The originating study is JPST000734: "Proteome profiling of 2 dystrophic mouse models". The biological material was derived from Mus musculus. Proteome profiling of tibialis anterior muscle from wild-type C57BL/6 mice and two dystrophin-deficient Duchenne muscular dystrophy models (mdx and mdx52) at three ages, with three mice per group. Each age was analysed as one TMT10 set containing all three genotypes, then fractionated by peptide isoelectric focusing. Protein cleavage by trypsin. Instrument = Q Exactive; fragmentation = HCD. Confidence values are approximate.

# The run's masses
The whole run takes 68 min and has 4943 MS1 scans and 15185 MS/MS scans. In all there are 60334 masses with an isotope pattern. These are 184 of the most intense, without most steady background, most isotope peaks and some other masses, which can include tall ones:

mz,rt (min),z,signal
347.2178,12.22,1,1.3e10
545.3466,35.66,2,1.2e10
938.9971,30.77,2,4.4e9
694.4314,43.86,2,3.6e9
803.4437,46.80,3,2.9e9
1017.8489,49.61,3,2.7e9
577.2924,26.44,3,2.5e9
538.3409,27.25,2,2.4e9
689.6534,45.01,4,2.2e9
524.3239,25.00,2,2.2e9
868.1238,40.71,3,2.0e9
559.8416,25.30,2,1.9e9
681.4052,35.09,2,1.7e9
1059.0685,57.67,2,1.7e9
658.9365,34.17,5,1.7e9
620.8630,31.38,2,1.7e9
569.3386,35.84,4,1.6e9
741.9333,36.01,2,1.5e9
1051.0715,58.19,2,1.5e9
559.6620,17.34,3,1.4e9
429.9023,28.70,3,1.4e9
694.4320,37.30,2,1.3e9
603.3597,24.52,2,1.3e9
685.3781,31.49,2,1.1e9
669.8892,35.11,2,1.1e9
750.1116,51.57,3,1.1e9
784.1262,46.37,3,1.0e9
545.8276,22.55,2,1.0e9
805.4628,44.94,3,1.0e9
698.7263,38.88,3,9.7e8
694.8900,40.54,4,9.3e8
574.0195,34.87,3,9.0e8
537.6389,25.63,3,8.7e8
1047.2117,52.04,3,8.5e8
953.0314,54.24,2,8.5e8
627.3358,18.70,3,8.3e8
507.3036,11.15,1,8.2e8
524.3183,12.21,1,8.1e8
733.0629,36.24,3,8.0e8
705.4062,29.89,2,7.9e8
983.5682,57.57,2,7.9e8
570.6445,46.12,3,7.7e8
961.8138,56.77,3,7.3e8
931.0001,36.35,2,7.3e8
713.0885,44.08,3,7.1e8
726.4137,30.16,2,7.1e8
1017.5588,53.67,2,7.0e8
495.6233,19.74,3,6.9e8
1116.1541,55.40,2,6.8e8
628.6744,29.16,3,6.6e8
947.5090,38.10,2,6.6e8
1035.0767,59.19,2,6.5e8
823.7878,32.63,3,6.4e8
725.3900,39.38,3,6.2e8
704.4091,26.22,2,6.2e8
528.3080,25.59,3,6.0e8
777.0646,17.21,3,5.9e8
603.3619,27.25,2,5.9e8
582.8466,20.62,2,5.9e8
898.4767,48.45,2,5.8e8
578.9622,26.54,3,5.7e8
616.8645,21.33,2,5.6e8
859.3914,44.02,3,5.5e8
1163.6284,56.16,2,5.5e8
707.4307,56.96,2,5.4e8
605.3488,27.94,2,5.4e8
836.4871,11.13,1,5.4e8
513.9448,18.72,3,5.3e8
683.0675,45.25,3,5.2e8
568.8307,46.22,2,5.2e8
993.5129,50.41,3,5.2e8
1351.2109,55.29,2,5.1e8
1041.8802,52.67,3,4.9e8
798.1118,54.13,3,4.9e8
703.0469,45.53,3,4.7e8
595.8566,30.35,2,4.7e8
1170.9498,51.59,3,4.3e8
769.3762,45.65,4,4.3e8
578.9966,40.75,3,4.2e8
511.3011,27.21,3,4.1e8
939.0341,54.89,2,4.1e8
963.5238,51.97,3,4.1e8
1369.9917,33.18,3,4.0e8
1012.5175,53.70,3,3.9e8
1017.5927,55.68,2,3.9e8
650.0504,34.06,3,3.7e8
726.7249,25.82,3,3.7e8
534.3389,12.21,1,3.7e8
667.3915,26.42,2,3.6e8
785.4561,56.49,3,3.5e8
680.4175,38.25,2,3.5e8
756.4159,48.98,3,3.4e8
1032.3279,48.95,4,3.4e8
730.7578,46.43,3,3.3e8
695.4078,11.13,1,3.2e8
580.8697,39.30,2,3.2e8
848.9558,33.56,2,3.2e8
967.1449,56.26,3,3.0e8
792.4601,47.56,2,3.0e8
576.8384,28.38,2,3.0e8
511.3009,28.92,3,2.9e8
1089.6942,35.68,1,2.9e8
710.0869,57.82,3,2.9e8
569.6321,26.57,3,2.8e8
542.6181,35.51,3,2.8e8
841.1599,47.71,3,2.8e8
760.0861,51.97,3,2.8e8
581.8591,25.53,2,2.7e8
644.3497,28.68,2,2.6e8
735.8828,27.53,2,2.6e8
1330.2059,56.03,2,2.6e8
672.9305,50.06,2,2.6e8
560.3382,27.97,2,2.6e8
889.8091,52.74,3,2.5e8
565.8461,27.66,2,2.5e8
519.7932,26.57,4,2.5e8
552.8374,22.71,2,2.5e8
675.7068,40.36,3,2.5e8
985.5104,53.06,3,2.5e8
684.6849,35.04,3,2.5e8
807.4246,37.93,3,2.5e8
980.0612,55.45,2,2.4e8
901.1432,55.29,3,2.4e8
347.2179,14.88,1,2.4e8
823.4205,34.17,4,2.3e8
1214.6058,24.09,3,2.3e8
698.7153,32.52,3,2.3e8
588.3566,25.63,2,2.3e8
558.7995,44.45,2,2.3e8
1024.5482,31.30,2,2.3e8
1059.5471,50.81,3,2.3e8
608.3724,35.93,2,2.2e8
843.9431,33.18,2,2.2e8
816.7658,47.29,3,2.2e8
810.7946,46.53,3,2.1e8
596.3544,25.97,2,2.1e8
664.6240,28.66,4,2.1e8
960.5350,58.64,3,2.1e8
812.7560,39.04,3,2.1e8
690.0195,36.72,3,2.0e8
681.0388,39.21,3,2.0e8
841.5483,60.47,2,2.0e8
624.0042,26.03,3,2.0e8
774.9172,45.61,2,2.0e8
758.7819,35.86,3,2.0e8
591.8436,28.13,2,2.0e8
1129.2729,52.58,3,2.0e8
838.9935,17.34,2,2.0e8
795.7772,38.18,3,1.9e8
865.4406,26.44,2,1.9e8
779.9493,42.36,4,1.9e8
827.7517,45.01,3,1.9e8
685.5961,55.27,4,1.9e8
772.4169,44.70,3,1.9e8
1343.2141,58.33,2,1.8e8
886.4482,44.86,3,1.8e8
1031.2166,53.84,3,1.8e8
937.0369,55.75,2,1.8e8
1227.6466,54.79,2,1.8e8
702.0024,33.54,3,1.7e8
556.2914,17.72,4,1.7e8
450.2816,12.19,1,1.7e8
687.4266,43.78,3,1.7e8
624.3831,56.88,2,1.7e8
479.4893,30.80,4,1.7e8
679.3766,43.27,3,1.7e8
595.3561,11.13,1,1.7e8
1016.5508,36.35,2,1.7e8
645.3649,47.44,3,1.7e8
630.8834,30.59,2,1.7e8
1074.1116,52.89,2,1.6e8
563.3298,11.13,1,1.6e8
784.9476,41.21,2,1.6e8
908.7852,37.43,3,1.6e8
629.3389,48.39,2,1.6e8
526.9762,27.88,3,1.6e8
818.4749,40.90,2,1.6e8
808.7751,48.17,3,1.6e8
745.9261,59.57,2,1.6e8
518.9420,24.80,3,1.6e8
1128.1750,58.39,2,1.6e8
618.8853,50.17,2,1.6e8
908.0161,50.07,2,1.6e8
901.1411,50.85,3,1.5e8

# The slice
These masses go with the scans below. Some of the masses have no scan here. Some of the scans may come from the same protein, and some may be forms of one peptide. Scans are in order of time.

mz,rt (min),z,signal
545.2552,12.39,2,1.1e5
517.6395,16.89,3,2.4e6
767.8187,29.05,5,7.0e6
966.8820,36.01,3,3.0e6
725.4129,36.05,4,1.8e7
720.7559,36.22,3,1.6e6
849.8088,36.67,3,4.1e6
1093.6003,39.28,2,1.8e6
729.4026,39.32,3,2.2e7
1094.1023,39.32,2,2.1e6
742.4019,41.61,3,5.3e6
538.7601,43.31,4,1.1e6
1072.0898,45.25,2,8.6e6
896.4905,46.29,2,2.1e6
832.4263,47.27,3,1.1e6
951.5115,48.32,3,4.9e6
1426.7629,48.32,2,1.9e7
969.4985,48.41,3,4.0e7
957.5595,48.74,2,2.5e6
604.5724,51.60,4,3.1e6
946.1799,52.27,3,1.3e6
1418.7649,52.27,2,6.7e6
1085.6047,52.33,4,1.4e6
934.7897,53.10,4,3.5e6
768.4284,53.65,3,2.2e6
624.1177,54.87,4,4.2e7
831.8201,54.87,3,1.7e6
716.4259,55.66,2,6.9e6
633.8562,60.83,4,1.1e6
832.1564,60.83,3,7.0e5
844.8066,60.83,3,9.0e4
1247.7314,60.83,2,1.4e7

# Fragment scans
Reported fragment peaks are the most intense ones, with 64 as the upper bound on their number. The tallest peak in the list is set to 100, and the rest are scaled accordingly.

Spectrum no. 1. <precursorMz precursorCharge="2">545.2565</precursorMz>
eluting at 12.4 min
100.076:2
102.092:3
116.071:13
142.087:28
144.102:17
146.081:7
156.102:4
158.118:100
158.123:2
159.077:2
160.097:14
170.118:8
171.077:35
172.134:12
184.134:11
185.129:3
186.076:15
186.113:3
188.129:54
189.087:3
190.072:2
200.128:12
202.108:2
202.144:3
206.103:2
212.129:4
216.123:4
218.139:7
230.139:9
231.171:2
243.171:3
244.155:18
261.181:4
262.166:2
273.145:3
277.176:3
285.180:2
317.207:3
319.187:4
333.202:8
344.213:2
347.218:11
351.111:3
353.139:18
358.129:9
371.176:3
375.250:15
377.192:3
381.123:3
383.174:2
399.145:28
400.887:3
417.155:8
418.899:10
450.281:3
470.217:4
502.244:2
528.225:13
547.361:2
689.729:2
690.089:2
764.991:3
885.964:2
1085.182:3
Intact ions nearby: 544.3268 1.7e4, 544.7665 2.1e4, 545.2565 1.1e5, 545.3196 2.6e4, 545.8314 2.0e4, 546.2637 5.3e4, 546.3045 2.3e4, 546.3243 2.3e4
Proposed peptide: none found

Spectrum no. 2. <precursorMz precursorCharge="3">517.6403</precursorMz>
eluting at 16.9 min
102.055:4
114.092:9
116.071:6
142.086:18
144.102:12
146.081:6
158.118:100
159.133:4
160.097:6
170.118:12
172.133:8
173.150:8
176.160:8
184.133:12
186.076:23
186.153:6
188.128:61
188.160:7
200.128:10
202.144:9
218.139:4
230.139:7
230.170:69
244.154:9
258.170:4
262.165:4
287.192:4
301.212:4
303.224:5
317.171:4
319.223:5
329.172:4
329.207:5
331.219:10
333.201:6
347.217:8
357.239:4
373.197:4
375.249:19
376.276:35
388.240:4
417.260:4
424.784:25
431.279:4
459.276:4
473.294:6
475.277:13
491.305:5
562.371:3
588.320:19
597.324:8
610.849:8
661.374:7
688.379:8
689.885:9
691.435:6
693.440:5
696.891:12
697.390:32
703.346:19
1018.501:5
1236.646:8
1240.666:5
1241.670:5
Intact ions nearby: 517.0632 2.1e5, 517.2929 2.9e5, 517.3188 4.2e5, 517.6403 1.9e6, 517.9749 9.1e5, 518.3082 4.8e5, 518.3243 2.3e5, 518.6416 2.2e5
Proposed peptide: [TMT6plex]-TGAEDK[TMT6plex]DK[TMT6plex] (99%)
From: Bifunctional glutamate/proline--tRNA ligase (Eprs1, Q8CGC7)
Peak annotations: 230.17 = cleaved tag, 376.28 = y1+, 424.78 = y3++, 588.32 = b4+, 703.35 = b5+, 331.22 = b1+, 610.85 = y7++, 473.29 = y2-H2O+, 491.31 = y2+, 303.22 = a1+, 459.28 = b3+, 102.06 = imm(E), 431.28 = a3+, 388.24 = b2+

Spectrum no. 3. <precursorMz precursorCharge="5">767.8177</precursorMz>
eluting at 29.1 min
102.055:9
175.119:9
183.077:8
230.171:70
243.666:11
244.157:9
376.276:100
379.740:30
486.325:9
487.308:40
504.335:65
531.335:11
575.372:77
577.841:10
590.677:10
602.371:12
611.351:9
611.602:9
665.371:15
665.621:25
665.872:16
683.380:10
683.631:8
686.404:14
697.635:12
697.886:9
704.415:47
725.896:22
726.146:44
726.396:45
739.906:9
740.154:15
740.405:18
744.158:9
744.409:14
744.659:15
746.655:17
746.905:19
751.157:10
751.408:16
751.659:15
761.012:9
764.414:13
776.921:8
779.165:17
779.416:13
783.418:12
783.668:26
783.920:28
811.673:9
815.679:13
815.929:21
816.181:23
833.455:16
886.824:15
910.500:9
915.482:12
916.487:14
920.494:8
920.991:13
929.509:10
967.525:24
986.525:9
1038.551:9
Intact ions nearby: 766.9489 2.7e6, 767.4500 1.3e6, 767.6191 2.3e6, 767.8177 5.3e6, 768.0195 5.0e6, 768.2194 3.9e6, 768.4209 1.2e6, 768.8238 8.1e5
Proposed peptide: [TMT6plex]-TSLARPVAEK[TMT6plex]EEGEK[TMT6plex]ESEAGNTEEAQK[TMT6plex] isolated at M+1 (90%); [TMT6plex]-TSLARPVAEK[TMT6plex]EEGEK[TMT6plex]ESEAGN[Deamidated]TEEAQK[TMT6plex] (5%)
Either deamidation, or the instrument picked a heavier isotope.
From: Protein FAM114A2 (Fam114a2, Q8VE88)
Peak annotations (top candidate): 376.28 = y1+, 575.37 = y3+, 230.17 = cleaved tag, 504.34 = y2+, 704.42 = y4+, 487.31 = y2-NH3+, 379.74 = b5++, 967.53 = b21+++, 833.46 = y5+, 886.82 = b18+++, 916.49 = y6-H2O+, 686.40 = y4-H2O+, 602.37 = b4+, 531.34 = b3+, 577.84 = b9++, 590.68 = b12+++, 929.51 = b20+++, 910.50 = b19+++, 102.06 = imm(E), 486.33 = y2-H2O+, 244.16 = y2-NH3++

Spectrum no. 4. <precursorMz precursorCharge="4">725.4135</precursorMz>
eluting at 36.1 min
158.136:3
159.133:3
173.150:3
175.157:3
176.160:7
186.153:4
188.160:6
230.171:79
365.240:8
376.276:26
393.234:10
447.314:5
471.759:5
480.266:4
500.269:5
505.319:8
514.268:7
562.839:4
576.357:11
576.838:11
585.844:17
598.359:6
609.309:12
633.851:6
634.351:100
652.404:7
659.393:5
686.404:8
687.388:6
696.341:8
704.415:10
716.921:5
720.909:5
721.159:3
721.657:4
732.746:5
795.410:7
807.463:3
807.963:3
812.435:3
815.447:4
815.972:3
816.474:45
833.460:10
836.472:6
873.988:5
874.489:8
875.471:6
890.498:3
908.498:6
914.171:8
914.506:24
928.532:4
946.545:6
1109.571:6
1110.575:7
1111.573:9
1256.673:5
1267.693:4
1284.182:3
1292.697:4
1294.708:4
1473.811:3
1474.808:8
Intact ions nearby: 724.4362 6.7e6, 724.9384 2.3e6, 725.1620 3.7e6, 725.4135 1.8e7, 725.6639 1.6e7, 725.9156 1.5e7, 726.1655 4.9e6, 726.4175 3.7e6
Proposed peptide: [TMT6plex]-YSESVK[TMT6plex]DAQEK[TMT6plex]LEQAEK[TMT6plex] (99%)
From: Tropomyosin beta chain (Tpm2, P58774)
Peak annotations: 634.35 = b7++, 230.17 = cleaved tag, 816.47 = y10++, 376.28 = y1+, 609.31 = b3+, 576.84 = b6++, 576.36 = y3+, 833.46 = y5+, 704.42 = y4+, 393.23 = b1+, 874.49 = y11++ 13C, 505.32 = y2+, 696.34 = b4+, 365.24 = a1+, 686.40 = y4-H2O+, 652.40 = y7++, 795.41 = b5+, 687.39 = y4-NH3+, 946.55 = y6+, 873.99 = y11++, 720.91 = precursor-H2O++++, 659.39 = int(SVK[TMT6plex]D), 716.92 = y8++, 1267.69 = b7+, 480.27 = b2+, 928.53 = y6-H2O+, 815.45 = y5-H2O+, 807.96 = y10-NH3++, 807.46 = y10-H2O++, 721.16 = precursor-NH3++++

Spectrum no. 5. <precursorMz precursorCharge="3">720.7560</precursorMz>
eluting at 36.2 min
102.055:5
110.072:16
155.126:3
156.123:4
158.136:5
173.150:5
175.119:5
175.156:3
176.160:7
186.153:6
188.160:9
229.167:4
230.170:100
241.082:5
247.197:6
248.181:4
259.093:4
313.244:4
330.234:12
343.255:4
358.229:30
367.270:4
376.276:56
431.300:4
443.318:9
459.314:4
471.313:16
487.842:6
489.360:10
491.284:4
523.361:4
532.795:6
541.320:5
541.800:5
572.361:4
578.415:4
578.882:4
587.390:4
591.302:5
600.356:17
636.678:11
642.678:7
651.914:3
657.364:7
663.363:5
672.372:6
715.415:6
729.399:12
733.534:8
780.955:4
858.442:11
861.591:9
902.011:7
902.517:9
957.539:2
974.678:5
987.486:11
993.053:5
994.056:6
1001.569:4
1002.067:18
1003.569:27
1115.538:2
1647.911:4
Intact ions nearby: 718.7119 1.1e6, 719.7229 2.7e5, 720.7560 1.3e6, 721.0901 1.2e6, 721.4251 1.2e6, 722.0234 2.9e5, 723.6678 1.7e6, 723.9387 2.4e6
Proposed peptide: [TMT6plex]-QLEEEQ[Deamidated]QALQK[TMT6plex]K[TMT6plex] (98%)
From: Tropomyosin beta chain (Tpm2, P58774)
Peak annotations: 230.17 = cleaved tag, 376.28 = y1+, 358.23 = b1+, 600.36 = b3+, 471.31 = b2+, 330.23 = a1+, 729.40 = b4+, 858.44 = b5+, 987.49 = b6+, 443.32 = a2+, 902.52 = y11++ 13C, 861.59 = y3+, 733.53 = y2+, 902.01 = y11++, 487.84 = y4++, 102.06 = imm(E), 974.68 = y4+, 578.88 = y6-NH3++, 780.96 = y9++, 572.36 = a3+, 431.30 = y3++, 587.39 = y6++, 523.36 = y5++, 367.27 = y2++, 651.91 = y7++, 1115.54 = b7+

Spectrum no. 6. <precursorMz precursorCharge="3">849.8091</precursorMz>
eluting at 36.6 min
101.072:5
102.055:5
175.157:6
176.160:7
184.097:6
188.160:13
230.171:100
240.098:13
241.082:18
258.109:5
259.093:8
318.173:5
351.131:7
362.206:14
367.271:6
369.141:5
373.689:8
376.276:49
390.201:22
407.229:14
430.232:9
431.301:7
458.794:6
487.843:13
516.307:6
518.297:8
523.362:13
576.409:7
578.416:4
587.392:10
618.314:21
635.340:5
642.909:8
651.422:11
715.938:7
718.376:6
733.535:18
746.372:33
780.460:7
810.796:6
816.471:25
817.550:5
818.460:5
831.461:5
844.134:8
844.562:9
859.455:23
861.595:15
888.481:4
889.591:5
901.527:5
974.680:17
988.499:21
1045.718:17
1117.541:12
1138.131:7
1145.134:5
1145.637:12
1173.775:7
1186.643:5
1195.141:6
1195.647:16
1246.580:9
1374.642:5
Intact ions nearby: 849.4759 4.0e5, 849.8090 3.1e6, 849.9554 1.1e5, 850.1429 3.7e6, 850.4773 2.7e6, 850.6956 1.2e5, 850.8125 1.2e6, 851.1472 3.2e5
Relative to scan 5, this peptide measures about 387.16 Da heavier. The peaks in common include that scan's y2+, y2++, y3+, y3++, y4+, y4++, y5++ and y6++. Shifted by that mass: that scan's b6+ to 1374.64 (b8+ here).
Proposed peptide: [TMT6plex]-C[Carbamidomethyl]K[Succinyl]QLEEEQQALQK[TMT6plex]K[TMT6plex] (90%)
From: Tropomyosin beta chain (Tpm2, P58774)
Peak annotations: 230.17 = cleaved tag, 376.28 = y1+, 746.37 = b3+, 859.46 = b4+, 390.20 = b1+, 988.50 = b5+, 618.31 = b2+, 733.54 = y2+, 241.08 = int(EE-H2O), 974.68 = y4+, 1045.72 = y5+, 861.60 = y3+, 362.21 = a1+, 487.84 = y4++, 240.10 = int(EQ-H2O), 523.36 = y5++, 1117.54 = b6+, 651.42 = y7++, 587.39 = y6++, 1246.58 = b7+, 430.23 = b4++, 844.56 = y3-NH3+, 259.09 = int(EE), 844.13 = precursor-NH3+++, 642.91 = y7-NH3++, 373.69 = b3++, 431.30 = y3++, 1173.78 = y6+, 780.46 = y9++, 715.94 = y8++, 367.27 = y2++, 718.38 = a3+, 1374.64 = b8+, 901.53 = y11++, 102.06 = imm(E), 258.11 = int(EQ), 101.07 = imm(Q), 831.46 = a4+

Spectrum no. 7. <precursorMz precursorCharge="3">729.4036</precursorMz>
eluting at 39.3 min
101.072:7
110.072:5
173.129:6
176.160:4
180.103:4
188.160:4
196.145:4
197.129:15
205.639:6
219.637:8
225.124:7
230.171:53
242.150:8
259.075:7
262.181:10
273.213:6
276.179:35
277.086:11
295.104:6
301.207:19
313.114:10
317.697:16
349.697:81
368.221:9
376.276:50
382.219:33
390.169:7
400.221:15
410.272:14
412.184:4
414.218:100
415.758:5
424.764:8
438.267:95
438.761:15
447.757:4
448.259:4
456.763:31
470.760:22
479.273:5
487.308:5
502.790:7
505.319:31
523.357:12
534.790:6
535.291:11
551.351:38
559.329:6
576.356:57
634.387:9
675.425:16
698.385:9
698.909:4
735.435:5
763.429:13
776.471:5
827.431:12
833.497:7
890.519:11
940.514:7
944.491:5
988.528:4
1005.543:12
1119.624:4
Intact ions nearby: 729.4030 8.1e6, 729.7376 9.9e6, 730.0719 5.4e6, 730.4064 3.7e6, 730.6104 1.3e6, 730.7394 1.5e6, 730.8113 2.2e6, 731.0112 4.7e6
Proposed peptide: [TMT6plex]-AHIM[Oxidation]EIQLN[Deamidated]GGTVAEK[TMT6plex] (99%)
From: Large ribosomal subunit protein uL3-like (Rpl3l, E9PWZ3)
Peak annotations: 414.22 = b5++, 438.27 = b2+, 349.70 = b4++, 576.36 = y3+, 230.17 = cleaved tag, 376.28 = y1+, 551.35 = b3+, 276.18 = b3++, 505.32 = y2+, 470.76 = b6++, 301.21 = b1+, 675.43 = y4+, 410.27 = a2+, 763.43 = b5-CH4SO+, 1005.54 = y8+, 827.43 = b5+, 523.36 = a3+, 890.52 = y7+, 277.09 = int(M[Oxidation]E), 634.39 = b4-CH4SO+, 698.39 = b4+, 242.15 = int(IQ), 219.64 = b2++, 259.08 = int(M[Oxidation]E-H2O), 940.51 = b6+, 390.17 = int(IM[Oxidation]E), 833.50 = y6+, 101.07 = imm(Q), 559.33 = y3-NH3+, 534.79 = b7++, 273.21 = a1+, 776.47 = y5+, 487.31 = y2-H2O+, 110.07 = imm(H)

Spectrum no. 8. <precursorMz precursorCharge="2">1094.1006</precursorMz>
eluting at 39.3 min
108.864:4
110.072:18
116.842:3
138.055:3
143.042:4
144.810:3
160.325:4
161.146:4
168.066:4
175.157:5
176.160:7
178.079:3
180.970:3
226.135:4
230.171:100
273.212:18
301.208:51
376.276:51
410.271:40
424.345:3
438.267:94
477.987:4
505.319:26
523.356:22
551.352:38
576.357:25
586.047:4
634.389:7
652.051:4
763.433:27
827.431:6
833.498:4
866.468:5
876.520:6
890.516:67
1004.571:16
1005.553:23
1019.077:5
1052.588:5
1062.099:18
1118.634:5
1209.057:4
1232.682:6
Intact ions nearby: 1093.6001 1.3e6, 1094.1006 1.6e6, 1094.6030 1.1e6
Proposed peptide: [TMT6plex]-AHIM[Oxidation]EIQLN[Deamidated]GGTVAEK[TMT6plex] isolated at M+1 (90%)
From: Large ribosomal subunit protein uL3-like (Rpl3l, E9PWZ3)
Peak annotations: 230.17 = cleaved tag, 438.27 = b2+, 890.52 = y7+, 301.21 = b1+, 376.28 = y1+, 410.27 = a2+, 551.35 = b3+, 763.43 = b5-CH4SO+, 505.32 = y2+, 576.36 = y3+, 1005.55 = y8+, 523.36 = a3+, 110.07 = imm(H), 273.21 = a1+, 1004.57 = b7-CH4SO+, 634.39 = b4-CH4SO+, 876.52 = b6-CH4SO+, 1232.68 = b9-CH4SO+, 827.43 = b5+, 1118.63 = y9+, 833.50 = y6+

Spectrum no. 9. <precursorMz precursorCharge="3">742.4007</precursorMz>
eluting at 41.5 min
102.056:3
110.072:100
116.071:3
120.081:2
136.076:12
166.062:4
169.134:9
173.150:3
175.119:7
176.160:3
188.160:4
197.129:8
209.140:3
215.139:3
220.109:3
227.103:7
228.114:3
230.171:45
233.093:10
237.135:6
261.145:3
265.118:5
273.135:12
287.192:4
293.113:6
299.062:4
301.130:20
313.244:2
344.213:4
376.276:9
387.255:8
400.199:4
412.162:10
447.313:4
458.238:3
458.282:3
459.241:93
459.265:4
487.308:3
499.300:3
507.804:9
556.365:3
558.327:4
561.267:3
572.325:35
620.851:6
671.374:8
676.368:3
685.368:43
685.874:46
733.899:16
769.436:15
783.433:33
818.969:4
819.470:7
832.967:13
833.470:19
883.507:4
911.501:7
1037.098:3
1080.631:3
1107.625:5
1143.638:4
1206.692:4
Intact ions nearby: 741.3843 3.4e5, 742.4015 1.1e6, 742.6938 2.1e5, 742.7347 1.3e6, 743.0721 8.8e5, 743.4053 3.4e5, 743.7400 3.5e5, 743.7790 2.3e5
Proposed peptide: no reliable match

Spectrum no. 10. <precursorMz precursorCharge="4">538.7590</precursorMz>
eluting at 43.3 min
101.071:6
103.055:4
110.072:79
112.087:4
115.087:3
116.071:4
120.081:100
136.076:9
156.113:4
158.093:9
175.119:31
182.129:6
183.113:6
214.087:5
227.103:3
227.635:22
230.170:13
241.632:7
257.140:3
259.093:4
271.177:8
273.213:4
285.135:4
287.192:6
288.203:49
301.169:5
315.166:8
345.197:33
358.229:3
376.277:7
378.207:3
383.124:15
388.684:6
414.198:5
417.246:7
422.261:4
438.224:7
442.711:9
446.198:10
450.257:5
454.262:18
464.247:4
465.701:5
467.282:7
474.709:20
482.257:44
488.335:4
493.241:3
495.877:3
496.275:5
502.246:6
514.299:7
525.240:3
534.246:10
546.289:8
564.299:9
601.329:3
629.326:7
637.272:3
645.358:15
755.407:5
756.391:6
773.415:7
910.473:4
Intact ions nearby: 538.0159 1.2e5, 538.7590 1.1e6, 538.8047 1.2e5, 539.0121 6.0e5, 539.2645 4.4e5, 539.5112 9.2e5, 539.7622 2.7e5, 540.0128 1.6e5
Proposed peptide: [TMT6plex]-DHFM[Oxidation]DGFFHQVEEIR (99%)
From: Syntaxin-2 (Stx2, Q00262)
Peak annotations: 120.08 = imm(F), 110.07 = imm(H), 288.20 = y2+, 482.26 = b2+, 345.20 = b1+, 175.12 = y1+, 474.71 = b6++, 454.26 = a2+, 645.36 = y5+, 230.17 = cleaved tag, 446.20 = b5++, 158.09 = y1-NH3+, 546.29 = y4+, 315.17 = b3++, 271.18 = y2-NH3+, 417.25 = y3+, 241.63 = b2++, 773.42 = y6+, 629.33 = b3+, 388.68 = b4++, 101.07 = imm(Q), 756.39 = y6-NH3+, 465.70 = b6-H2O++, 755.41 = y6-H2O+, 285.14 = int(HF), 910.47 = y7+, 464.25 = b2-H2O+, 112.09 = imm(R-NH3), 259.09 = int(EE), 257.14 = int(HF-CO), 378.21 = y6-H2O++, 601.33 = a3+

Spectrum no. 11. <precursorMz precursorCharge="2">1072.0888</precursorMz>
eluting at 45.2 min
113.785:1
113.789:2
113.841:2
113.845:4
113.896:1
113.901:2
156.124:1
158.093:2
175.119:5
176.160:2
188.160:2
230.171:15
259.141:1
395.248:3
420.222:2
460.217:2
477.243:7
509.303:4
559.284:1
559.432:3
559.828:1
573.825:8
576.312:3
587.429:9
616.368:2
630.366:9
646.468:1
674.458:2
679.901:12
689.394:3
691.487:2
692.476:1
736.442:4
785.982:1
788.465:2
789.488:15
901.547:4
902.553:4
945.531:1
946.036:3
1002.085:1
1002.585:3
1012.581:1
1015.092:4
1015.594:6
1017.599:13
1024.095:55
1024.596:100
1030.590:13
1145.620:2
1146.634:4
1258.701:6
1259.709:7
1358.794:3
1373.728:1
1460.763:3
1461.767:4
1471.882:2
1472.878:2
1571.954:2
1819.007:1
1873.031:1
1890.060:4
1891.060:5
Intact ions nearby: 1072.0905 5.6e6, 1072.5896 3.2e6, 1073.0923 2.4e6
Proposed peptide: [TMT6plex]-M[Oxidation]VSLLPPQSDVTLPGSTR (45%)
From: Forkhead box protein N1 (Foxn1, Q61575), if the peptide is right
Peak annotations: 230.17 = cleaved tag, 789.49 = b5+, 630.37 = y6+, 175.12 = y1+, 420.22 = y4+, 158.09 = y1-NH3+, 259.14 = y2-NH3+

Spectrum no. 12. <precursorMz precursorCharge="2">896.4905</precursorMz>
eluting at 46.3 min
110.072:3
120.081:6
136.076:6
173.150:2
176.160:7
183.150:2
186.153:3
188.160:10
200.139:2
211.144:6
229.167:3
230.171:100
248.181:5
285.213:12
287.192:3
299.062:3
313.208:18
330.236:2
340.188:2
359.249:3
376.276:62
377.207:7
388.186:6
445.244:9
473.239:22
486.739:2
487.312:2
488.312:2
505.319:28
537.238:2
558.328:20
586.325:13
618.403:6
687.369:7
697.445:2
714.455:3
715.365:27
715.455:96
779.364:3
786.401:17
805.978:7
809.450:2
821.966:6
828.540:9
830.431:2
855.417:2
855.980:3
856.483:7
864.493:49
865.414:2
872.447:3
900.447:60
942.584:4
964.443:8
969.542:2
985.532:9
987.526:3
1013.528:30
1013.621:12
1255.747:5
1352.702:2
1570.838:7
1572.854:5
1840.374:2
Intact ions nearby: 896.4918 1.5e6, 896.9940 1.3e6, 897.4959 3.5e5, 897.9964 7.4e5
Proposed peptide: [TMT6plex]-M[Oxidation]C[Carbamidomethyl]LEANIPLEK[TMT6plex] (99%)
From: CGG triplet repeat-binding protein 1 (Cggbp1, Q8BHG9)
Peak annotations: 230.17 = cleaved tag, 715.46 = y4+, 376.28 = y1+, 900.45 = b6-CH4SO+, 864.49 = precursor-CH4SO++, 1013.53 = b7-CH4SO+, 505.32 = y2+, 715.37 = b4-CH4SO+, 473.24 = b2-CH4SO+, 786.40 = b5-CH4SO+, 586.33 = b3-CH4SO+, 1013.62 = y7+, 828.54 = y5+, 964.44 = b6+, 377.21 = b1+, 618.40 = y3+, 1255.75 = y9+, 942.58 = y6+, 359.25 = y1-NH3+, 779.36 = b4+, 1352.70 = b10-CH4SO+, 487.31 = y2-H2O+, 697.45 = y4-H2O+, 340.19 = int(PLE), 537.24 = b2+

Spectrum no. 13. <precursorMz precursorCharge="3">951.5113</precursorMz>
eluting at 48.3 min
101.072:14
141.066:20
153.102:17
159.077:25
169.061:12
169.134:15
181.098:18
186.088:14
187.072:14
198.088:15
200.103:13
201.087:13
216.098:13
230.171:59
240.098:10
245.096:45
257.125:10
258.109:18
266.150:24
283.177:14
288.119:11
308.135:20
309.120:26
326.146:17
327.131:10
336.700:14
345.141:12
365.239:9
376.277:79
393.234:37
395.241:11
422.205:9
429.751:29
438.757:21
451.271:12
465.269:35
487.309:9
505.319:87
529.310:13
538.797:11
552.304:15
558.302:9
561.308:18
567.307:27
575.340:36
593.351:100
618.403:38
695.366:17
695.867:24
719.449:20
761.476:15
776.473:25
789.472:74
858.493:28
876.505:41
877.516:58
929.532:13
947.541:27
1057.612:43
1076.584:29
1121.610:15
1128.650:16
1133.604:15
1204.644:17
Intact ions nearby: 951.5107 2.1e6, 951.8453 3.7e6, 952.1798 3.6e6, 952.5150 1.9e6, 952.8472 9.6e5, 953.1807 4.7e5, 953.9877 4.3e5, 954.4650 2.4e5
Proposed peptide: [TMT6plex]-YLSPVSAEGAQGGTIAPM[Oxidation]TGTIEK[TMT6plex] (99%)
From: Methylcrotonoyl-CoA carboxylase subunit alpha, mitochondrial (Mccc1, Q99MR8)
Peak annotations: 593.35 = b3+, 505.32 = y2+, 376.28 = y1+, 789.47 = b5+, 230.17 = cleaved tag, 877.52 = y6+, 245.10 = int(PM[Oxidation]), 1057.61 = y8-CH4SO+, 876.51 = b6+, 618.40 = y3+, 393.23 = b1+, 575.34 = b3-H2O+, 1076.58 = b8+, 858.49 = b6-H2O+, 947.54 = b7+, 776.47 = y5+, 159.08 = int(SA), 141.07 = int(SA-H2O), 719.45 = y4+, 561.31 = y8++, 258.11 = int(AEG), 1204.64 = b10+, 1128.65 = y9-CH4SO+, 761.48 = a5+, 1133.60 = b9+, 552.30 = y8-H2O++, 1121.61 = y8+, 198.09 = int(GGT-H2O), 101.07 = imm(Q), 187.07 = int(EG), 186.09 = int(QG), 201.09 = int(AE), 929.53 = b7-H2O+, 200.10 = int(AQ), 529.31 = y8-CH4SO++, 216.10 = int(GGT), 169.06 = int(EG-H2O), 345.14 = int(SAEG), 288.12 = int(SAE), 257.13 = int(GAQ), 240.10 = int(AEG-H2O), 365.24 = a1+, 487.31 = y2-H2O+

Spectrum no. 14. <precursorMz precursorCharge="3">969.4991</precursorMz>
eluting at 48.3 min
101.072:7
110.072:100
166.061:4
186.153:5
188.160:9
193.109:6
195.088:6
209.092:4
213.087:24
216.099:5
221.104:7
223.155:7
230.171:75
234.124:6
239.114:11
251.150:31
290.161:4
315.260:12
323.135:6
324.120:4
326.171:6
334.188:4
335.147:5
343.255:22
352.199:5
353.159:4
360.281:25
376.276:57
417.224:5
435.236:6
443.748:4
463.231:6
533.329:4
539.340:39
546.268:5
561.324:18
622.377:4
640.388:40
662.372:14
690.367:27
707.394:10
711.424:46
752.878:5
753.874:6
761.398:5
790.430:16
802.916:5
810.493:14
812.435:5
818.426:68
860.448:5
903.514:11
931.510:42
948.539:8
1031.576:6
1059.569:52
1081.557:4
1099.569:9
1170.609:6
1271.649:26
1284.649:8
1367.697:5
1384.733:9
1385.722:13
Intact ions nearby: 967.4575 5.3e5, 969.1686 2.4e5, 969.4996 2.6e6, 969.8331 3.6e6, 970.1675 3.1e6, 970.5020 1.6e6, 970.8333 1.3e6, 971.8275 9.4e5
Proposed peptide: [TMT6plex]-IW[Dioxidation]EQIQPDLHTNAEC[Carbamidomethyl]VATYK[TMT6plex] (90%)
From: Aminoacyl tRNA synthase complex-interacting multifunctional protein 1 (Aimp1, P31230)
Peak annotations: 110.07 = imm(H), 230.17 = cleaved tag, 818.43 = b4+, 376.28 = y1+, 1059.57 = b6+, 711.42 = y4+, 931.51 = b5+, 640.39 = y3+, 539.34 = y2+, 251.15 = int(LH), 690.37 = b3+, 1271.65 = b8+, 213.09 = int(PD), 343.26 = b1+, 561.32 = b2+, 790.43 = a4+, 810.49 = y5+, 662.37 = a3+, 315.26 = a1+, 239.11 = int(HT), 903.51 = a5+, 1384.73 = b9+, 1099.57 = y7+, 1284.65 = y9+, 101.07 = imm(Q), 221.10 = int(HT-H2O), 223.16 = int(LH-CO), 1031.58 = a6+, 463.23 = int(PDLH), 1170.61 = y8+, 326.17 = int(PDL), 761.40 = b10++, 352.20 = int(LHT), 802.92 = b11-H2O++, 1367.70 = b9-NH3+, 335.15 = int(HTN-H2O), 216.10 = int(TN), 533.33 = a2+, 622.38 = y3-H2O+, 334.19 = int(LHT-H2O), 353.16 = int(HTN), 1081.56 = y7-H2O+

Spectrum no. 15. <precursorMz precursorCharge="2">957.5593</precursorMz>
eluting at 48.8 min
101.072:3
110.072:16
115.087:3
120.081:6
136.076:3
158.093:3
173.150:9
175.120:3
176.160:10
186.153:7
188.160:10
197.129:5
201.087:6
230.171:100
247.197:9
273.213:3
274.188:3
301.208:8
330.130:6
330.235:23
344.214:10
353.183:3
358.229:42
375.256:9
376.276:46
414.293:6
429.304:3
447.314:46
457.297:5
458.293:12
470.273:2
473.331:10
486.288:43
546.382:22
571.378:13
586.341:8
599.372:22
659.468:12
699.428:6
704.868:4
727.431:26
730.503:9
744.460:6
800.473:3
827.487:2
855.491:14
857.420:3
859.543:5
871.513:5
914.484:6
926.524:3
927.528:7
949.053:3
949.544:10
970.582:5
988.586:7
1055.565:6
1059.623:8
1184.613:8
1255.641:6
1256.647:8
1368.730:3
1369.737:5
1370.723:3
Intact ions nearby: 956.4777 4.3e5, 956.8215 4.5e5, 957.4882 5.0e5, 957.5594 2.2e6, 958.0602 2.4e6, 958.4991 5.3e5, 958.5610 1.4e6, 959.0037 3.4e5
Proposed peptide: [TMT6plex]-QQLQQAEEALVAK[TMT6plex] (99%)
From: NF-kappa-B essential modulator (Ikbkg, O88522)
Peak annotations: 230.17 = cleaved tag, 376.28 = y1+, 447.31 = y2+, 486.29 = b2+, 358.23 = b1+, 727.43 = b4+, 330.24 = a1+, 546.38 = y3+, 599.37 = b3+, 855.49 = b5+, 571.38 = a3+, 659.47 = y4+, 458.29 = a2+, 730.50 = y5+, 1256.65 = b9+ 13C, 1184.61 = b8+, 1059.62 = y8+, 988.59 = y7+, 1255.64 = b9+, 1055.57 = b7+, 330.13 = int(AEE), 201.09 = int(AE), 1369.74 = b10+ 13C, 970.58 = y7-H2O+, 859.54 = y6+, 926.52 = b6+, 1368.73 = b10+, 429.30 = y2-H2O+, 949.05 = precursor-NH3++, 101.07 = imm(Q)

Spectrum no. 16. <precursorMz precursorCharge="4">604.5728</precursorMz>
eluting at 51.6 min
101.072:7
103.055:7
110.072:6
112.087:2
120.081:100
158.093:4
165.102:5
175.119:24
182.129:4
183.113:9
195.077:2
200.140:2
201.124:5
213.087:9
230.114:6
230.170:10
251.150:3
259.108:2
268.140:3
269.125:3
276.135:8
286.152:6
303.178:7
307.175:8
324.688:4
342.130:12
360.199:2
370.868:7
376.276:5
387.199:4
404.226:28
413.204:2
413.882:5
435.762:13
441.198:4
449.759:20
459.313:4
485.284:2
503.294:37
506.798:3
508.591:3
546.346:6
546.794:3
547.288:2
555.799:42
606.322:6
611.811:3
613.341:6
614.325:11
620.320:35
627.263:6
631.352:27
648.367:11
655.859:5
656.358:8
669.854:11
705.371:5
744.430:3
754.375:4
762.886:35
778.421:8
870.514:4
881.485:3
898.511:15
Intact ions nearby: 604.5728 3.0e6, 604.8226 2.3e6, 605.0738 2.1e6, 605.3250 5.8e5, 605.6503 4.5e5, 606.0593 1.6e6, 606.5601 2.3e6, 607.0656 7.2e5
Proposed peptide: [TMT6plex]-FRDLHPDEVADLFQVTQR (99%)
From: Bis(5'-adenosyl)-triphosphatase (Fhit, O89106)
Peak annotations: 120.08 = imm(F), 555.80 = b7++, 503.29 = y4+, 620.32 = b8++, 762.89 = b11++, 404.23 = y3+, 631.35 = y5+, 175.12 = y1+, 449.76 = b5++, 898.51 = b5+, 342.13 = int(PDE), 614.33 = y5-NH3+, 648.37 = b3+, 669.85 = b9++, 230.17 = cleaved tag, 213.09 = int(PD), 183.11 = int(VT-H2O), 307.18 = y5-H2O++, 778.42 = y6+, 276.14 = int(FQ), 370.87 = b7+++, 303.18 = y2+, 101.07 = imm(Q), 613.34 = y5-H2O+, 627.26 = int(PDEVAD), 110.07 = imm(H), 230.11 = int(TQ), 286.15 = y2-NH3+, 705.37 = b10++, 413.88 = b8+++, 201.12 = int(VT), 387.20 = y3-NH3+, 870.51 = a5+, 324.69 = b3++, 158.09 = y1-NH3+, 754.38 = b11-NH3++, 441.20 = int(PDEV), 881.49 = b5-NH3+, 611.81 = b8-NH3++, 546.79 = b7-H2O++, 744.43 = b4-NH3+, 251.15 = int(LH), 547.29 = b7-NH3++, 485.28 = y4-H2O+, 112.09 = imm(R-NH3)

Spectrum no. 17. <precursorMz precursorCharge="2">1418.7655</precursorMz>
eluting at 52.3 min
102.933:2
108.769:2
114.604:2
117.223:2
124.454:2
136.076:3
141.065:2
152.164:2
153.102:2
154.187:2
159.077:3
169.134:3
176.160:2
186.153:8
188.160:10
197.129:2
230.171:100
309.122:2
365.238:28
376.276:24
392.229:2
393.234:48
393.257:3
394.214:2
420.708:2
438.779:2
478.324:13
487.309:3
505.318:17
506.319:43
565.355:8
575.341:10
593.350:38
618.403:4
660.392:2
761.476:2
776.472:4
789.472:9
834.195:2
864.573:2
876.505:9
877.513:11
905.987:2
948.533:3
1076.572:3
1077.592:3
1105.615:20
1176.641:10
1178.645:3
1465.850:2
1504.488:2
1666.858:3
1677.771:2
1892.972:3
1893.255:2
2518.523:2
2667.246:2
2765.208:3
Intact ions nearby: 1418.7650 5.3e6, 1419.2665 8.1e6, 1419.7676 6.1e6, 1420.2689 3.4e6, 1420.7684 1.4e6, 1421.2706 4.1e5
Compared with scan 13, this peptide measures about 16.00 Da lighter. The peaks in common include that scan's b3+, b5+, b6+, y1+, y2+, y3+, y5+ and y6+. Shifted by that mass: scan 13's y8+ to 1105.62.
Proposed peptide: [TMT6plex]-YLSPVSAEGAQGGTIAPMTGTIEK[TMT6plex] (99%)
From: Methylcrotonoyl-CoA carboxylase subunit alpha, mitochondrial (Mccc1, Q99MR8)
Peak annotations: 230.17 = cleaved tag, 393.23 = b1+, 506.32 = b2+, 593.35 = b3+, 365.24 = a1+, 376.28 = y1+, 1105.62 = y8+, 505.32 = y2+, 478.32 = a2+, 877.51 = y6+, 1176.64 = y9+, 575.34 = b3-H2O+, 789.47 = b5+, 876.51 = b6+, 565.36 = a3+, 776.47 = y5+, 618.40 = y3+, 169.13 = int(PV-CO), 487.31 = y2-H2O+, 159.08 = int(SA), 136.08 = imm(Y), 197.13 = int(PV), 761.48 = a5+, 141.07 = int(SA-H2O)

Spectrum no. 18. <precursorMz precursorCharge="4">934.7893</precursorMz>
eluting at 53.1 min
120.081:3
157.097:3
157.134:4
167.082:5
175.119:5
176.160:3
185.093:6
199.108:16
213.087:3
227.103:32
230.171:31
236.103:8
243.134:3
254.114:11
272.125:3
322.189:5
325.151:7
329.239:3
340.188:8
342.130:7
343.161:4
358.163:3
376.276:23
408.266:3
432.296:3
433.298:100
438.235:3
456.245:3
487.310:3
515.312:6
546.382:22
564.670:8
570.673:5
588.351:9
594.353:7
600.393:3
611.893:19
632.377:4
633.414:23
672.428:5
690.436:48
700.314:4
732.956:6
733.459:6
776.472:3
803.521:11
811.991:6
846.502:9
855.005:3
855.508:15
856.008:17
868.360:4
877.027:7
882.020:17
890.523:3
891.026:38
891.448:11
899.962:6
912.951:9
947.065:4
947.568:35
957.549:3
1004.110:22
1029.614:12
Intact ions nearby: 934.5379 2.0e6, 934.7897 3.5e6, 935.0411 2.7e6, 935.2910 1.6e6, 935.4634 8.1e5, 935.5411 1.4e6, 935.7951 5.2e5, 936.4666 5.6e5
Proposed peptide: [TMT6plex]-K[TMT6plex]K[TMT6plex]YDLESASAILPSSALEDPELGSLGK[TMT6plex] isolated at M+1 (99%)
From: Rab11 family-interacting protein 5 (Rab11fip5, Q8R361)
Peak annotations: 433.30 = y2+, 690.44 = y5+, 891.03 = b10++, 947.57 = b11++, 227.10 = int(PE), 230.17 = cleaved tag, 633.41 = y4+, 376.28 = y1+, 546.38 = y3+, 1004.11 = b12++, 611.89 = b4++, 856.01 = b9++ 13C, 882.02 = b10-H2O++, 199.11 = int(PE-CO), 855.51 = b9++, 1029.61 = y8+, 803.52 = y6+, 254.11 = int(PSS-H2O), 846.50 = b9-H2O++, 340.19 = int(PEL), 594.35 = b10+++, 342.13 = int(EDP), 811.99 = b8++, 185.09 = int(PS), 515.31 = y8++, 733.46 = b6++ 13C, 732.96 = b6++, 672.43 = y5-H2O+, 570.67 = b9+++, 167.08 = int(PS-H2O), 343.16 = int(PSSA), 243.13 = int(LE), 456.25 = int(PSSAL), 408.27 = b4+++, 358.16 = int(DLE), 213.09 = int(DP), 776.47 = b7++, 272.13 = int(PSS), 157.10 = int(PS-CO)

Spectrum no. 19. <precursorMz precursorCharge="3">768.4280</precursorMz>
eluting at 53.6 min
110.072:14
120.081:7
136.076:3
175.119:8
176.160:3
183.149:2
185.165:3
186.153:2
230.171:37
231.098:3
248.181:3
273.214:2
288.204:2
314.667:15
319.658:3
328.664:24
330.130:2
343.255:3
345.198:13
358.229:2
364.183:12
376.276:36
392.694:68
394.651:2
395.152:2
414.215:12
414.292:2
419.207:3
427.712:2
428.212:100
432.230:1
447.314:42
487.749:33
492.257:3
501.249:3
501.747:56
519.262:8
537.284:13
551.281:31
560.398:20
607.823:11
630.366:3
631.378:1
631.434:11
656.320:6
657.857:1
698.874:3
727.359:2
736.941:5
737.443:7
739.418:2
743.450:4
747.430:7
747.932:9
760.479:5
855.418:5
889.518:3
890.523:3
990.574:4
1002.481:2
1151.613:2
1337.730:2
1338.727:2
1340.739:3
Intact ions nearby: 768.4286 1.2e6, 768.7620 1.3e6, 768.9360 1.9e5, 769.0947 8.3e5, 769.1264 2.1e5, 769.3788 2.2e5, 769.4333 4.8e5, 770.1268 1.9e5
Proposed peptide: [TMT6plex]-N[Deamidated]SSHAGAFVIVTEEAIAK[TMT6plex] (99%)
From: Alanine--tRNA ligase, cytoplasmic (Aars1, Q8BGQ7)
Peak annotations: 428.21 = b7++, 392.69 = b6++, 501.75 = b8++, 447.31 = y2+, 230.17 = cleaved tag, 376.28 = y1+, 551.28 = b9++, 328.66 = b4++, 560.40 = y3+, 110.07 = imm(H), 345.20 = b1+, 364.18 = b5++, 414.22 = b2-H2O+, 607.82 = b10++, 631.43 = y4+, 519.26 = b3+, 120.08 = imm(F), 656.32 = b4+, 855.42 = b7+, 760.48 = y5+, 743.45 = y5-NH3+, 990.57 = y7+, 319.66 = b4-H2O++, 231.10 = int(TE), 698.87 = b12-H2O++, 501.25 = b3-H2O+, 419.21 = b7-H2O++, 889.52 = y6+, 727.36 = b5+, 1002.48 = b8+, 330.13 = int(EEA), 432.23 = b2+

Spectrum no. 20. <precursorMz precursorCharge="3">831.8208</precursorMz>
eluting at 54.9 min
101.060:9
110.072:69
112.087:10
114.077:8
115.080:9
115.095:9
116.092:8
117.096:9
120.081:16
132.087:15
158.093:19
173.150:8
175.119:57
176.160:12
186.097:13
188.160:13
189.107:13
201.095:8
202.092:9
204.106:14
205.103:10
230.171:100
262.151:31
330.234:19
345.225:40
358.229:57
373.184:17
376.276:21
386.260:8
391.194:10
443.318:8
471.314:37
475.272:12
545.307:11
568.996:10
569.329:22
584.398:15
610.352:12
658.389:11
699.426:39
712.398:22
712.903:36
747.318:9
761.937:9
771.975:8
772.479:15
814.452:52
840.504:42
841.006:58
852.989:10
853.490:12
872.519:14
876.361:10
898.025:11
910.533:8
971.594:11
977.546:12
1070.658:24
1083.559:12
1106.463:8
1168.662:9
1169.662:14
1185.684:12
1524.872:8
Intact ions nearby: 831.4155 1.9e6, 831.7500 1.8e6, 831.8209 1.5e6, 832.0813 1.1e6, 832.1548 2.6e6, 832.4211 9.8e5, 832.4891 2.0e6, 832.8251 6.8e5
Proposed peptide: [TMT6plex]-QLLDDHK[TMT6plex]DVVTLLAEGLR (99%)
From: Branched-chain alpha-ketoacid dehydrogenase kinase (Bckdk, O55028)
Peak annotations: 230.17 = cleaved tag, 110.07 = imm(H), 841.01 = y13++ 13C, 358.23 = b1+, 175.12 = y1+, 814.45 = b5+, 840.50 = y13++, 345.23 = y3+, 699.43 = b4+, 471.31 = b2+, 712.90 = b8++ 13C, 1070.66 = y10+, 712.40 = b8++, 158.09 = y1-NH3+, 330.23 = a1+, 584.40 = b3+, 772.48 = y12++ 13C, 872.52 = y8+, 1185.68 = y11+, 853.49 = b11-H2O++ 13C, 610.35 = int(DHK[TMT6plex]), 898.03 = y14++, 658.39 = y6+, 545.31 = y5+, 971.59 = y9+, 852.99 = b11-H2O++, 112.09 = imm(R-NH3), 761.94 = b9++, 1168.66 = y11-NH3+, 443.32 = a2+, 771.98 = y12++

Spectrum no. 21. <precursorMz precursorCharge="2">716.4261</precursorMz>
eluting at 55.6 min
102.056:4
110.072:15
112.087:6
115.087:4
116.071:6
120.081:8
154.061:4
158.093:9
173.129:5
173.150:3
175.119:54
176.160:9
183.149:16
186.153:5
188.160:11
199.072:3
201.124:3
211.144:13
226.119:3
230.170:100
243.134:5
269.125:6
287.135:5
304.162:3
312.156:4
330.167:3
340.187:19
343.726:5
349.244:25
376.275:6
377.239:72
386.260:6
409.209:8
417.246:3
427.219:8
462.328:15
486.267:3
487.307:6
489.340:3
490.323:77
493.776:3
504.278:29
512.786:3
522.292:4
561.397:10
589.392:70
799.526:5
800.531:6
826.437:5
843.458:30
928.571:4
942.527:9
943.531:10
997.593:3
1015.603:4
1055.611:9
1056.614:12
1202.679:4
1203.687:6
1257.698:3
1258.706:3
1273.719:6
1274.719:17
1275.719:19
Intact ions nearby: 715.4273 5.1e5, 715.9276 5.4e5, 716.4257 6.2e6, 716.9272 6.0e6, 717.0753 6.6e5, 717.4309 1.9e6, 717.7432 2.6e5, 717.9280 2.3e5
Proposed peptide: [TMT6plex]-FLVPIESIER (99%)
From: Endonuclease G, mitochondrial (Endog, O08600)
Peak annotations: 230.17 = cleaved tag, 490.32 = b2+, 377.24 = b1+, 589.39 = b3+, 175.12 = y1+, 843.46 = y7+, 504.28 = y4+, 349.24 = a1+, 340.19 = int(PIE), 183.15 = int(PI-CO), 462.33 = a2+, 211.14 = int(PI), 561.40 = a3+, 943.53 = y8+ 13C, 158.09 = y1-NH3+, 1055.61 = y9+, 942.53 = y8+, 427.22 = int(PIES), 120.08 = imm(F), 112.09 = imm(R-NH3), 287.14 = y2-NH3+, 799.53 = b5+, 826.44 = y7-NH3+, 243.13 = int(IE), 173.13 = int(SI-CO), 928.57 = b6+, 312.16 = int(IES-H2O), 102.06 = imm(E), 1015.60 = b7+, 486.27 = y4-H2O+, 997.59 = b7-H2O+, 417.25 = y3+, 330.17 = int(IES), 304.16 = y2+, 201.12 = int(SI)

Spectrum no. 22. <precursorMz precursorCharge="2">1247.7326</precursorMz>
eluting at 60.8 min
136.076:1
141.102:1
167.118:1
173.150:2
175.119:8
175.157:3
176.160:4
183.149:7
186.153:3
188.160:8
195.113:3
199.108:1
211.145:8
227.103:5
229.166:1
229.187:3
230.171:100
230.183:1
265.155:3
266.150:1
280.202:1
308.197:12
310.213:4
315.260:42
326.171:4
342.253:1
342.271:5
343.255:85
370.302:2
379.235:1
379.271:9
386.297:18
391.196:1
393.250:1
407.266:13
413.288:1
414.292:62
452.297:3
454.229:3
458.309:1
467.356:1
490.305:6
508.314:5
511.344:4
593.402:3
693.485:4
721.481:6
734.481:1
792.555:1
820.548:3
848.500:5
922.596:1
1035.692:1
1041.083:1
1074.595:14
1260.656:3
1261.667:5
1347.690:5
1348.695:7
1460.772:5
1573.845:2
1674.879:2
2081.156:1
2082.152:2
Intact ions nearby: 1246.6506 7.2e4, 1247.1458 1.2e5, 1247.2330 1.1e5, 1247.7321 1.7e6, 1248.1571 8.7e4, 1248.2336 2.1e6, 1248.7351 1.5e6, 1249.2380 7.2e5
Proposed peptide: [TMT6plex]-LAPPLVTLLSGEPEVQYVALR (99%)
From: AP-2 complex subunit beta (Ap2b1, Q9DBG3)
Peak annotations: 230.17 = cleaved tag, 343.26 = b1+, 414.29 = b2+, 315.26 = a1+, 386.30 = a2+, 1074.60 = y9+, 407.27 = int(PPLV), 308.20 = int(PPL), 175.12 = y1+, 211.15 = int(PL), 1348.70 = y12+ 13C, 183.15 = int(PL-CO), 721.48 = b5+, 1347.69 = y12+, 1460.77 = y13+, 508.31 = int(PPLVT), 848.50 = y7+, 227.10 = int(EP), 511.34 = b3+, 310.21 = int(PLV), 693.49 = a5+, 326.17 = int(PEV), 1260.66 = y11+, 454.23 = int(PEVQ), 820.55 = b6+, 195.11 = int(PP), 1573.85 = y14+, 2082.15 = y19+ 13C, 391.20 = int(VQY), 792.56 = a6+, 167.12 = int(PP-CO), 2081.16 = y19+, 1041.08 = y19++, 136.08 = imm(Y), 199.11 = int(EP-CO), 379.24 = int(APPL), 458.31 = y4+, 266.15 = int(APP)

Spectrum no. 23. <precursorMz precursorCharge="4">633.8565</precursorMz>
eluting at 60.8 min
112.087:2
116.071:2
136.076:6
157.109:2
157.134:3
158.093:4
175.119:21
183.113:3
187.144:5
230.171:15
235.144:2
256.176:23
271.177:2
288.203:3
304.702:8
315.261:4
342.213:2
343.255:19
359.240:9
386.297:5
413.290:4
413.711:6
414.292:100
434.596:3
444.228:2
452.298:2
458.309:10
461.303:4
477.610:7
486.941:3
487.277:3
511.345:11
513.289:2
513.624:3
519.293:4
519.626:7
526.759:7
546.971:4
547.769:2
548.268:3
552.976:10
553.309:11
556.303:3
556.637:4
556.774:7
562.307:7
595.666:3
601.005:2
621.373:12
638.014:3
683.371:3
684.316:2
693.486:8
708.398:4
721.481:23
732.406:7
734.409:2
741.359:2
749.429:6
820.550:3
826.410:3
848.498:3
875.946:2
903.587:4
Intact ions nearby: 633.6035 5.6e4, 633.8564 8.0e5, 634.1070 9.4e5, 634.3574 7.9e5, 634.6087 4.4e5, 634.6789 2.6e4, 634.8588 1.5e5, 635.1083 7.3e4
Against scan 22, the neutral mass is about 37.95 Da heavier. Shared peaks include scan 22's b1+, b2+, b3+, b5+, b6+, y1+, y4+ and y7+.
Proposed peptide: [TMT6plex]-LAPPLVTLLSGEPEVQYVALR and a calcium ion in place of two protons (+37.947 Da), position not fixed by the fragments (90%)
From: AP-2 complex subunit beta (Ap2b1, Q9DBG3)
Peak annotations: 414.29 = b2+, 721.48 = b5+, 175.12 = y1+, 343.26 = b1+, 230.17 = cleaved tag, 621.37 = y5+, 511.35 = b3+, 458.31 = y4+, 359.24 = y3+, 693.49 = a5+, 556.77 = y9++, 732.41 = y6-NH3+, 749.43 = y6+, 136.08 = imm(Y), 386.30 = a2+, 903.59 = b7-H2O+, 158.09 = y1-NH3+, 315.26 = a1+, 848.50 = y7+, 288.20 = y2+, 820.55 = b6+, 112.09 = imm(R-NH3), 342.21 = y3-NH3+, 684.32 = y12-H2O++, 157.11 = y1-H2O+, 741.36 = y13-NH3++, 547.77 = y9-H2O++, 271.18 = y2-NH3+

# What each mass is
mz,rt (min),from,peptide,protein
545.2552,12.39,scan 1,unassigned,-
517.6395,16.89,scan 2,[TMT6plex]-TGAEDK[TMT6plex]DK[TMT6plex],Eprs1
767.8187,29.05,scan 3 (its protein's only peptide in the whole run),[TMT6plex]-TSLARPVAEK[TMT6plex]EEGEK[TMT6plex]ESEAGNTEEAQK[TMT6plex] isolated at M+1,Fam114a2 (rests on one peptide)
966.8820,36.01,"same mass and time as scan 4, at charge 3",[TMT6plex]-YSESVK[TMT6plex]DAQEK[TMT6plex]LEQAEK[TMT6plex],Tpm2
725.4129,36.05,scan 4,[TMT6plex]-YSESVK[TMT6plex]DAQEK[TMT6plex]LEQAEK[TMT6plex],Tpm2
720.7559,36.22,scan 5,[TMT6plex]-QLEEEQ[Deamidated]QALQK[TMT6plex]K[TMT6plex],Tpm2
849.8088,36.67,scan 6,[TMT6plex]-C[Carbamidomethyl]K[Succinyl]QLEEEQQALQK[TMT6plex]K[TMT6plex],Tpm2
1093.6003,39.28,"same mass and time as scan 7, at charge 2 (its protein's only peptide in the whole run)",[TMT6plex]-AHIM[Oxidation]EIQLN[Deamidated]GGTVAEK[TMT6plex],Rpl3l (rests on one peptide)
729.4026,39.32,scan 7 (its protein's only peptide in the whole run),[TMT6plex]-AHIM[Oxidation]EIQLN[Deamidated]GGTVAEK[TMT6plex],Rpl3l (rests on one peptide)
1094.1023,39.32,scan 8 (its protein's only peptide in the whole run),[TMT6plex]-AHIM[Oxidation]EIQLN[Deamidated]GGTVAEK[TMT6plex] isolated at M+1,Rpl3l (rests on one peptide)
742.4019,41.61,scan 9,unassigned,-
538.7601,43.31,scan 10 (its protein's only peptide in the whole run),[TMT6plex]-DHFM[Oxidation]DGFFHQVEEIR,Stx2 (rests on one peptide)
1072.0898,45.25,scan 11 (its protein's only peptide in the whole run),[TMT6plex]-M[Oxidation]VSLLPPQSDVTLPGSTR (only a guess),"Foxn1, if the peptide is right (rests on one peptide)"
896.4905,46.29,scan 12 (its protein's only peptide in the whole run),[TMT6plex]-M[Oxidation]C[Carbamidomethyl]LEANIPLEK[TMT6plex],Cggbp1 (rests on one peptide)
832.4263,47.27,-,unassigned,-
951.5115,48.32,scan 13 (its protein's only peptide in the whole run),[TMT6plex]-YLSPVSAEGAQGGTIAPM[Oxidation]TGTIEK[TMT6plex],Mccc1 (rests on one peptide)
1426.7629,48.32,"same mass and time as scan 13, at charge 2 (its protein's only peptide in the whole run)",[TMT6plex]-YLSPVSAEGAQGGTIAPM[Oxidation]TGTIEK[TMT6plex],Mccc1 (rests on one peptide)
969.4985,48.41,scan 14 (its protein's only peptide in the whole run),[TMT6plex]-IW[Dioxidation]EQIQPDLHTNAEC[Carbamidomethyl]VATYK[TMT6plex],Aimp1 (rests on one peptide)
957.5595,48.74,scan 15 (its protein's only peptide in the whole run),[TMT6plex]-QQLQQAEEALVAK[TMT6plex],Ikbkg (rests on one peptide)
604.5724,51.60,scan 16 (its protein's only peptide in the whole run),[TMT6plex]-FRDLHPDEVADLFQVTQR,Fhit (rests on one peptide)
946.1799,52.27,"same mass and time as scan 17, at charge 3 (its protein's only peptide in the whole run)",[TMT6plex]-YLSPVSAEGAQGGTIAPMTGTIEK[TMT6plex],Mccc1 (rests on one peptide)
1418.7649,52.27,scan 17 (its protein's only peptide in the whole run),[TMT6plex]-YLSPVSAEGAQGGTIAPMTGTIEK[TMT6plex],Mccc1 (rests on one peptide)
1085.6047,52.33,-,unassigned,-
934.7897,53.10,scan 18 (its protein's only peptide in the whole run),[TMT6plex]-K[TMT6plex]K[TMT6plex]YDLESASAILPSSALEDPELGSLGK[TMT6plex] isolated at M+1,Rab11fip5 (rests on one peptide)
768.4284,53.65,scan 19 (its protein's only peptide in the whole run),[TMT6plex]-N[Deamidated]SSHAGAFVIVTEEAIAK[TMT6plex],Aars1 (rests on one peptide)
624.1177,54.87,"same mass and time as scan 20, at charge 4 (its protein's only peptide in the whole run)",[TMT6plex]-QLLDDHK[TMT6plex]DVVTLLAEGLR,Bckdk (rests on one peptide)
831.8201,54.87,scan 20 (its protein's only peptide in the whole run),[TMT6plex]-QLLDDHK[TMT6plex]DVVTLLAEGLR,Bckdk (rests on one peptide)
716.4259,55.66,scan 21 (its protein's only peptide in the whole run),[TMT6plex]-FLVPIESIER,Endog (rests on one peptide)
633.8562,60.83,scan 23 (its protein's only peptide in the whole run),[TMT6plex]-LAPPLVTLLSGEPEVQYVALR with a calcium ion in place of two protons (+37.947 Da); the site is not settled,Ap2b1 (rests on one peptide)
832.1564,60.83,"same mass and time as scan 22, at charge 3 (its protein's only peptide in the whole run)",[TMT6plex]-LAPPLVTLLSGEPEVQYVALR,Ap2b1 (rests on one peptide)
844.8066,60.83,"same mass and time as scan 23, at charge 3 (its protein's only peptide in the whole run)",[TMT6plex]-LAPPLVTLLSGEPEVQYVALR + a calcium ion in place of two protons (+37.947 Da) (site open),Ap2b1 (rests on one peptide)
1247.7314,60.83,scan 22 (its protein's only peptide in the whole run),[TMT6plex]-LAPPLVTLLSGEPEVQYVALR,Ap2b1 (rests on one peptide)

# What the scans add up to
- Scans 4, 5 and 6: 3 peptides of Tropomyosin beta chain (Tpm2, P58774). These scans cover residues 36-49 and 60-76 of its 284 residues.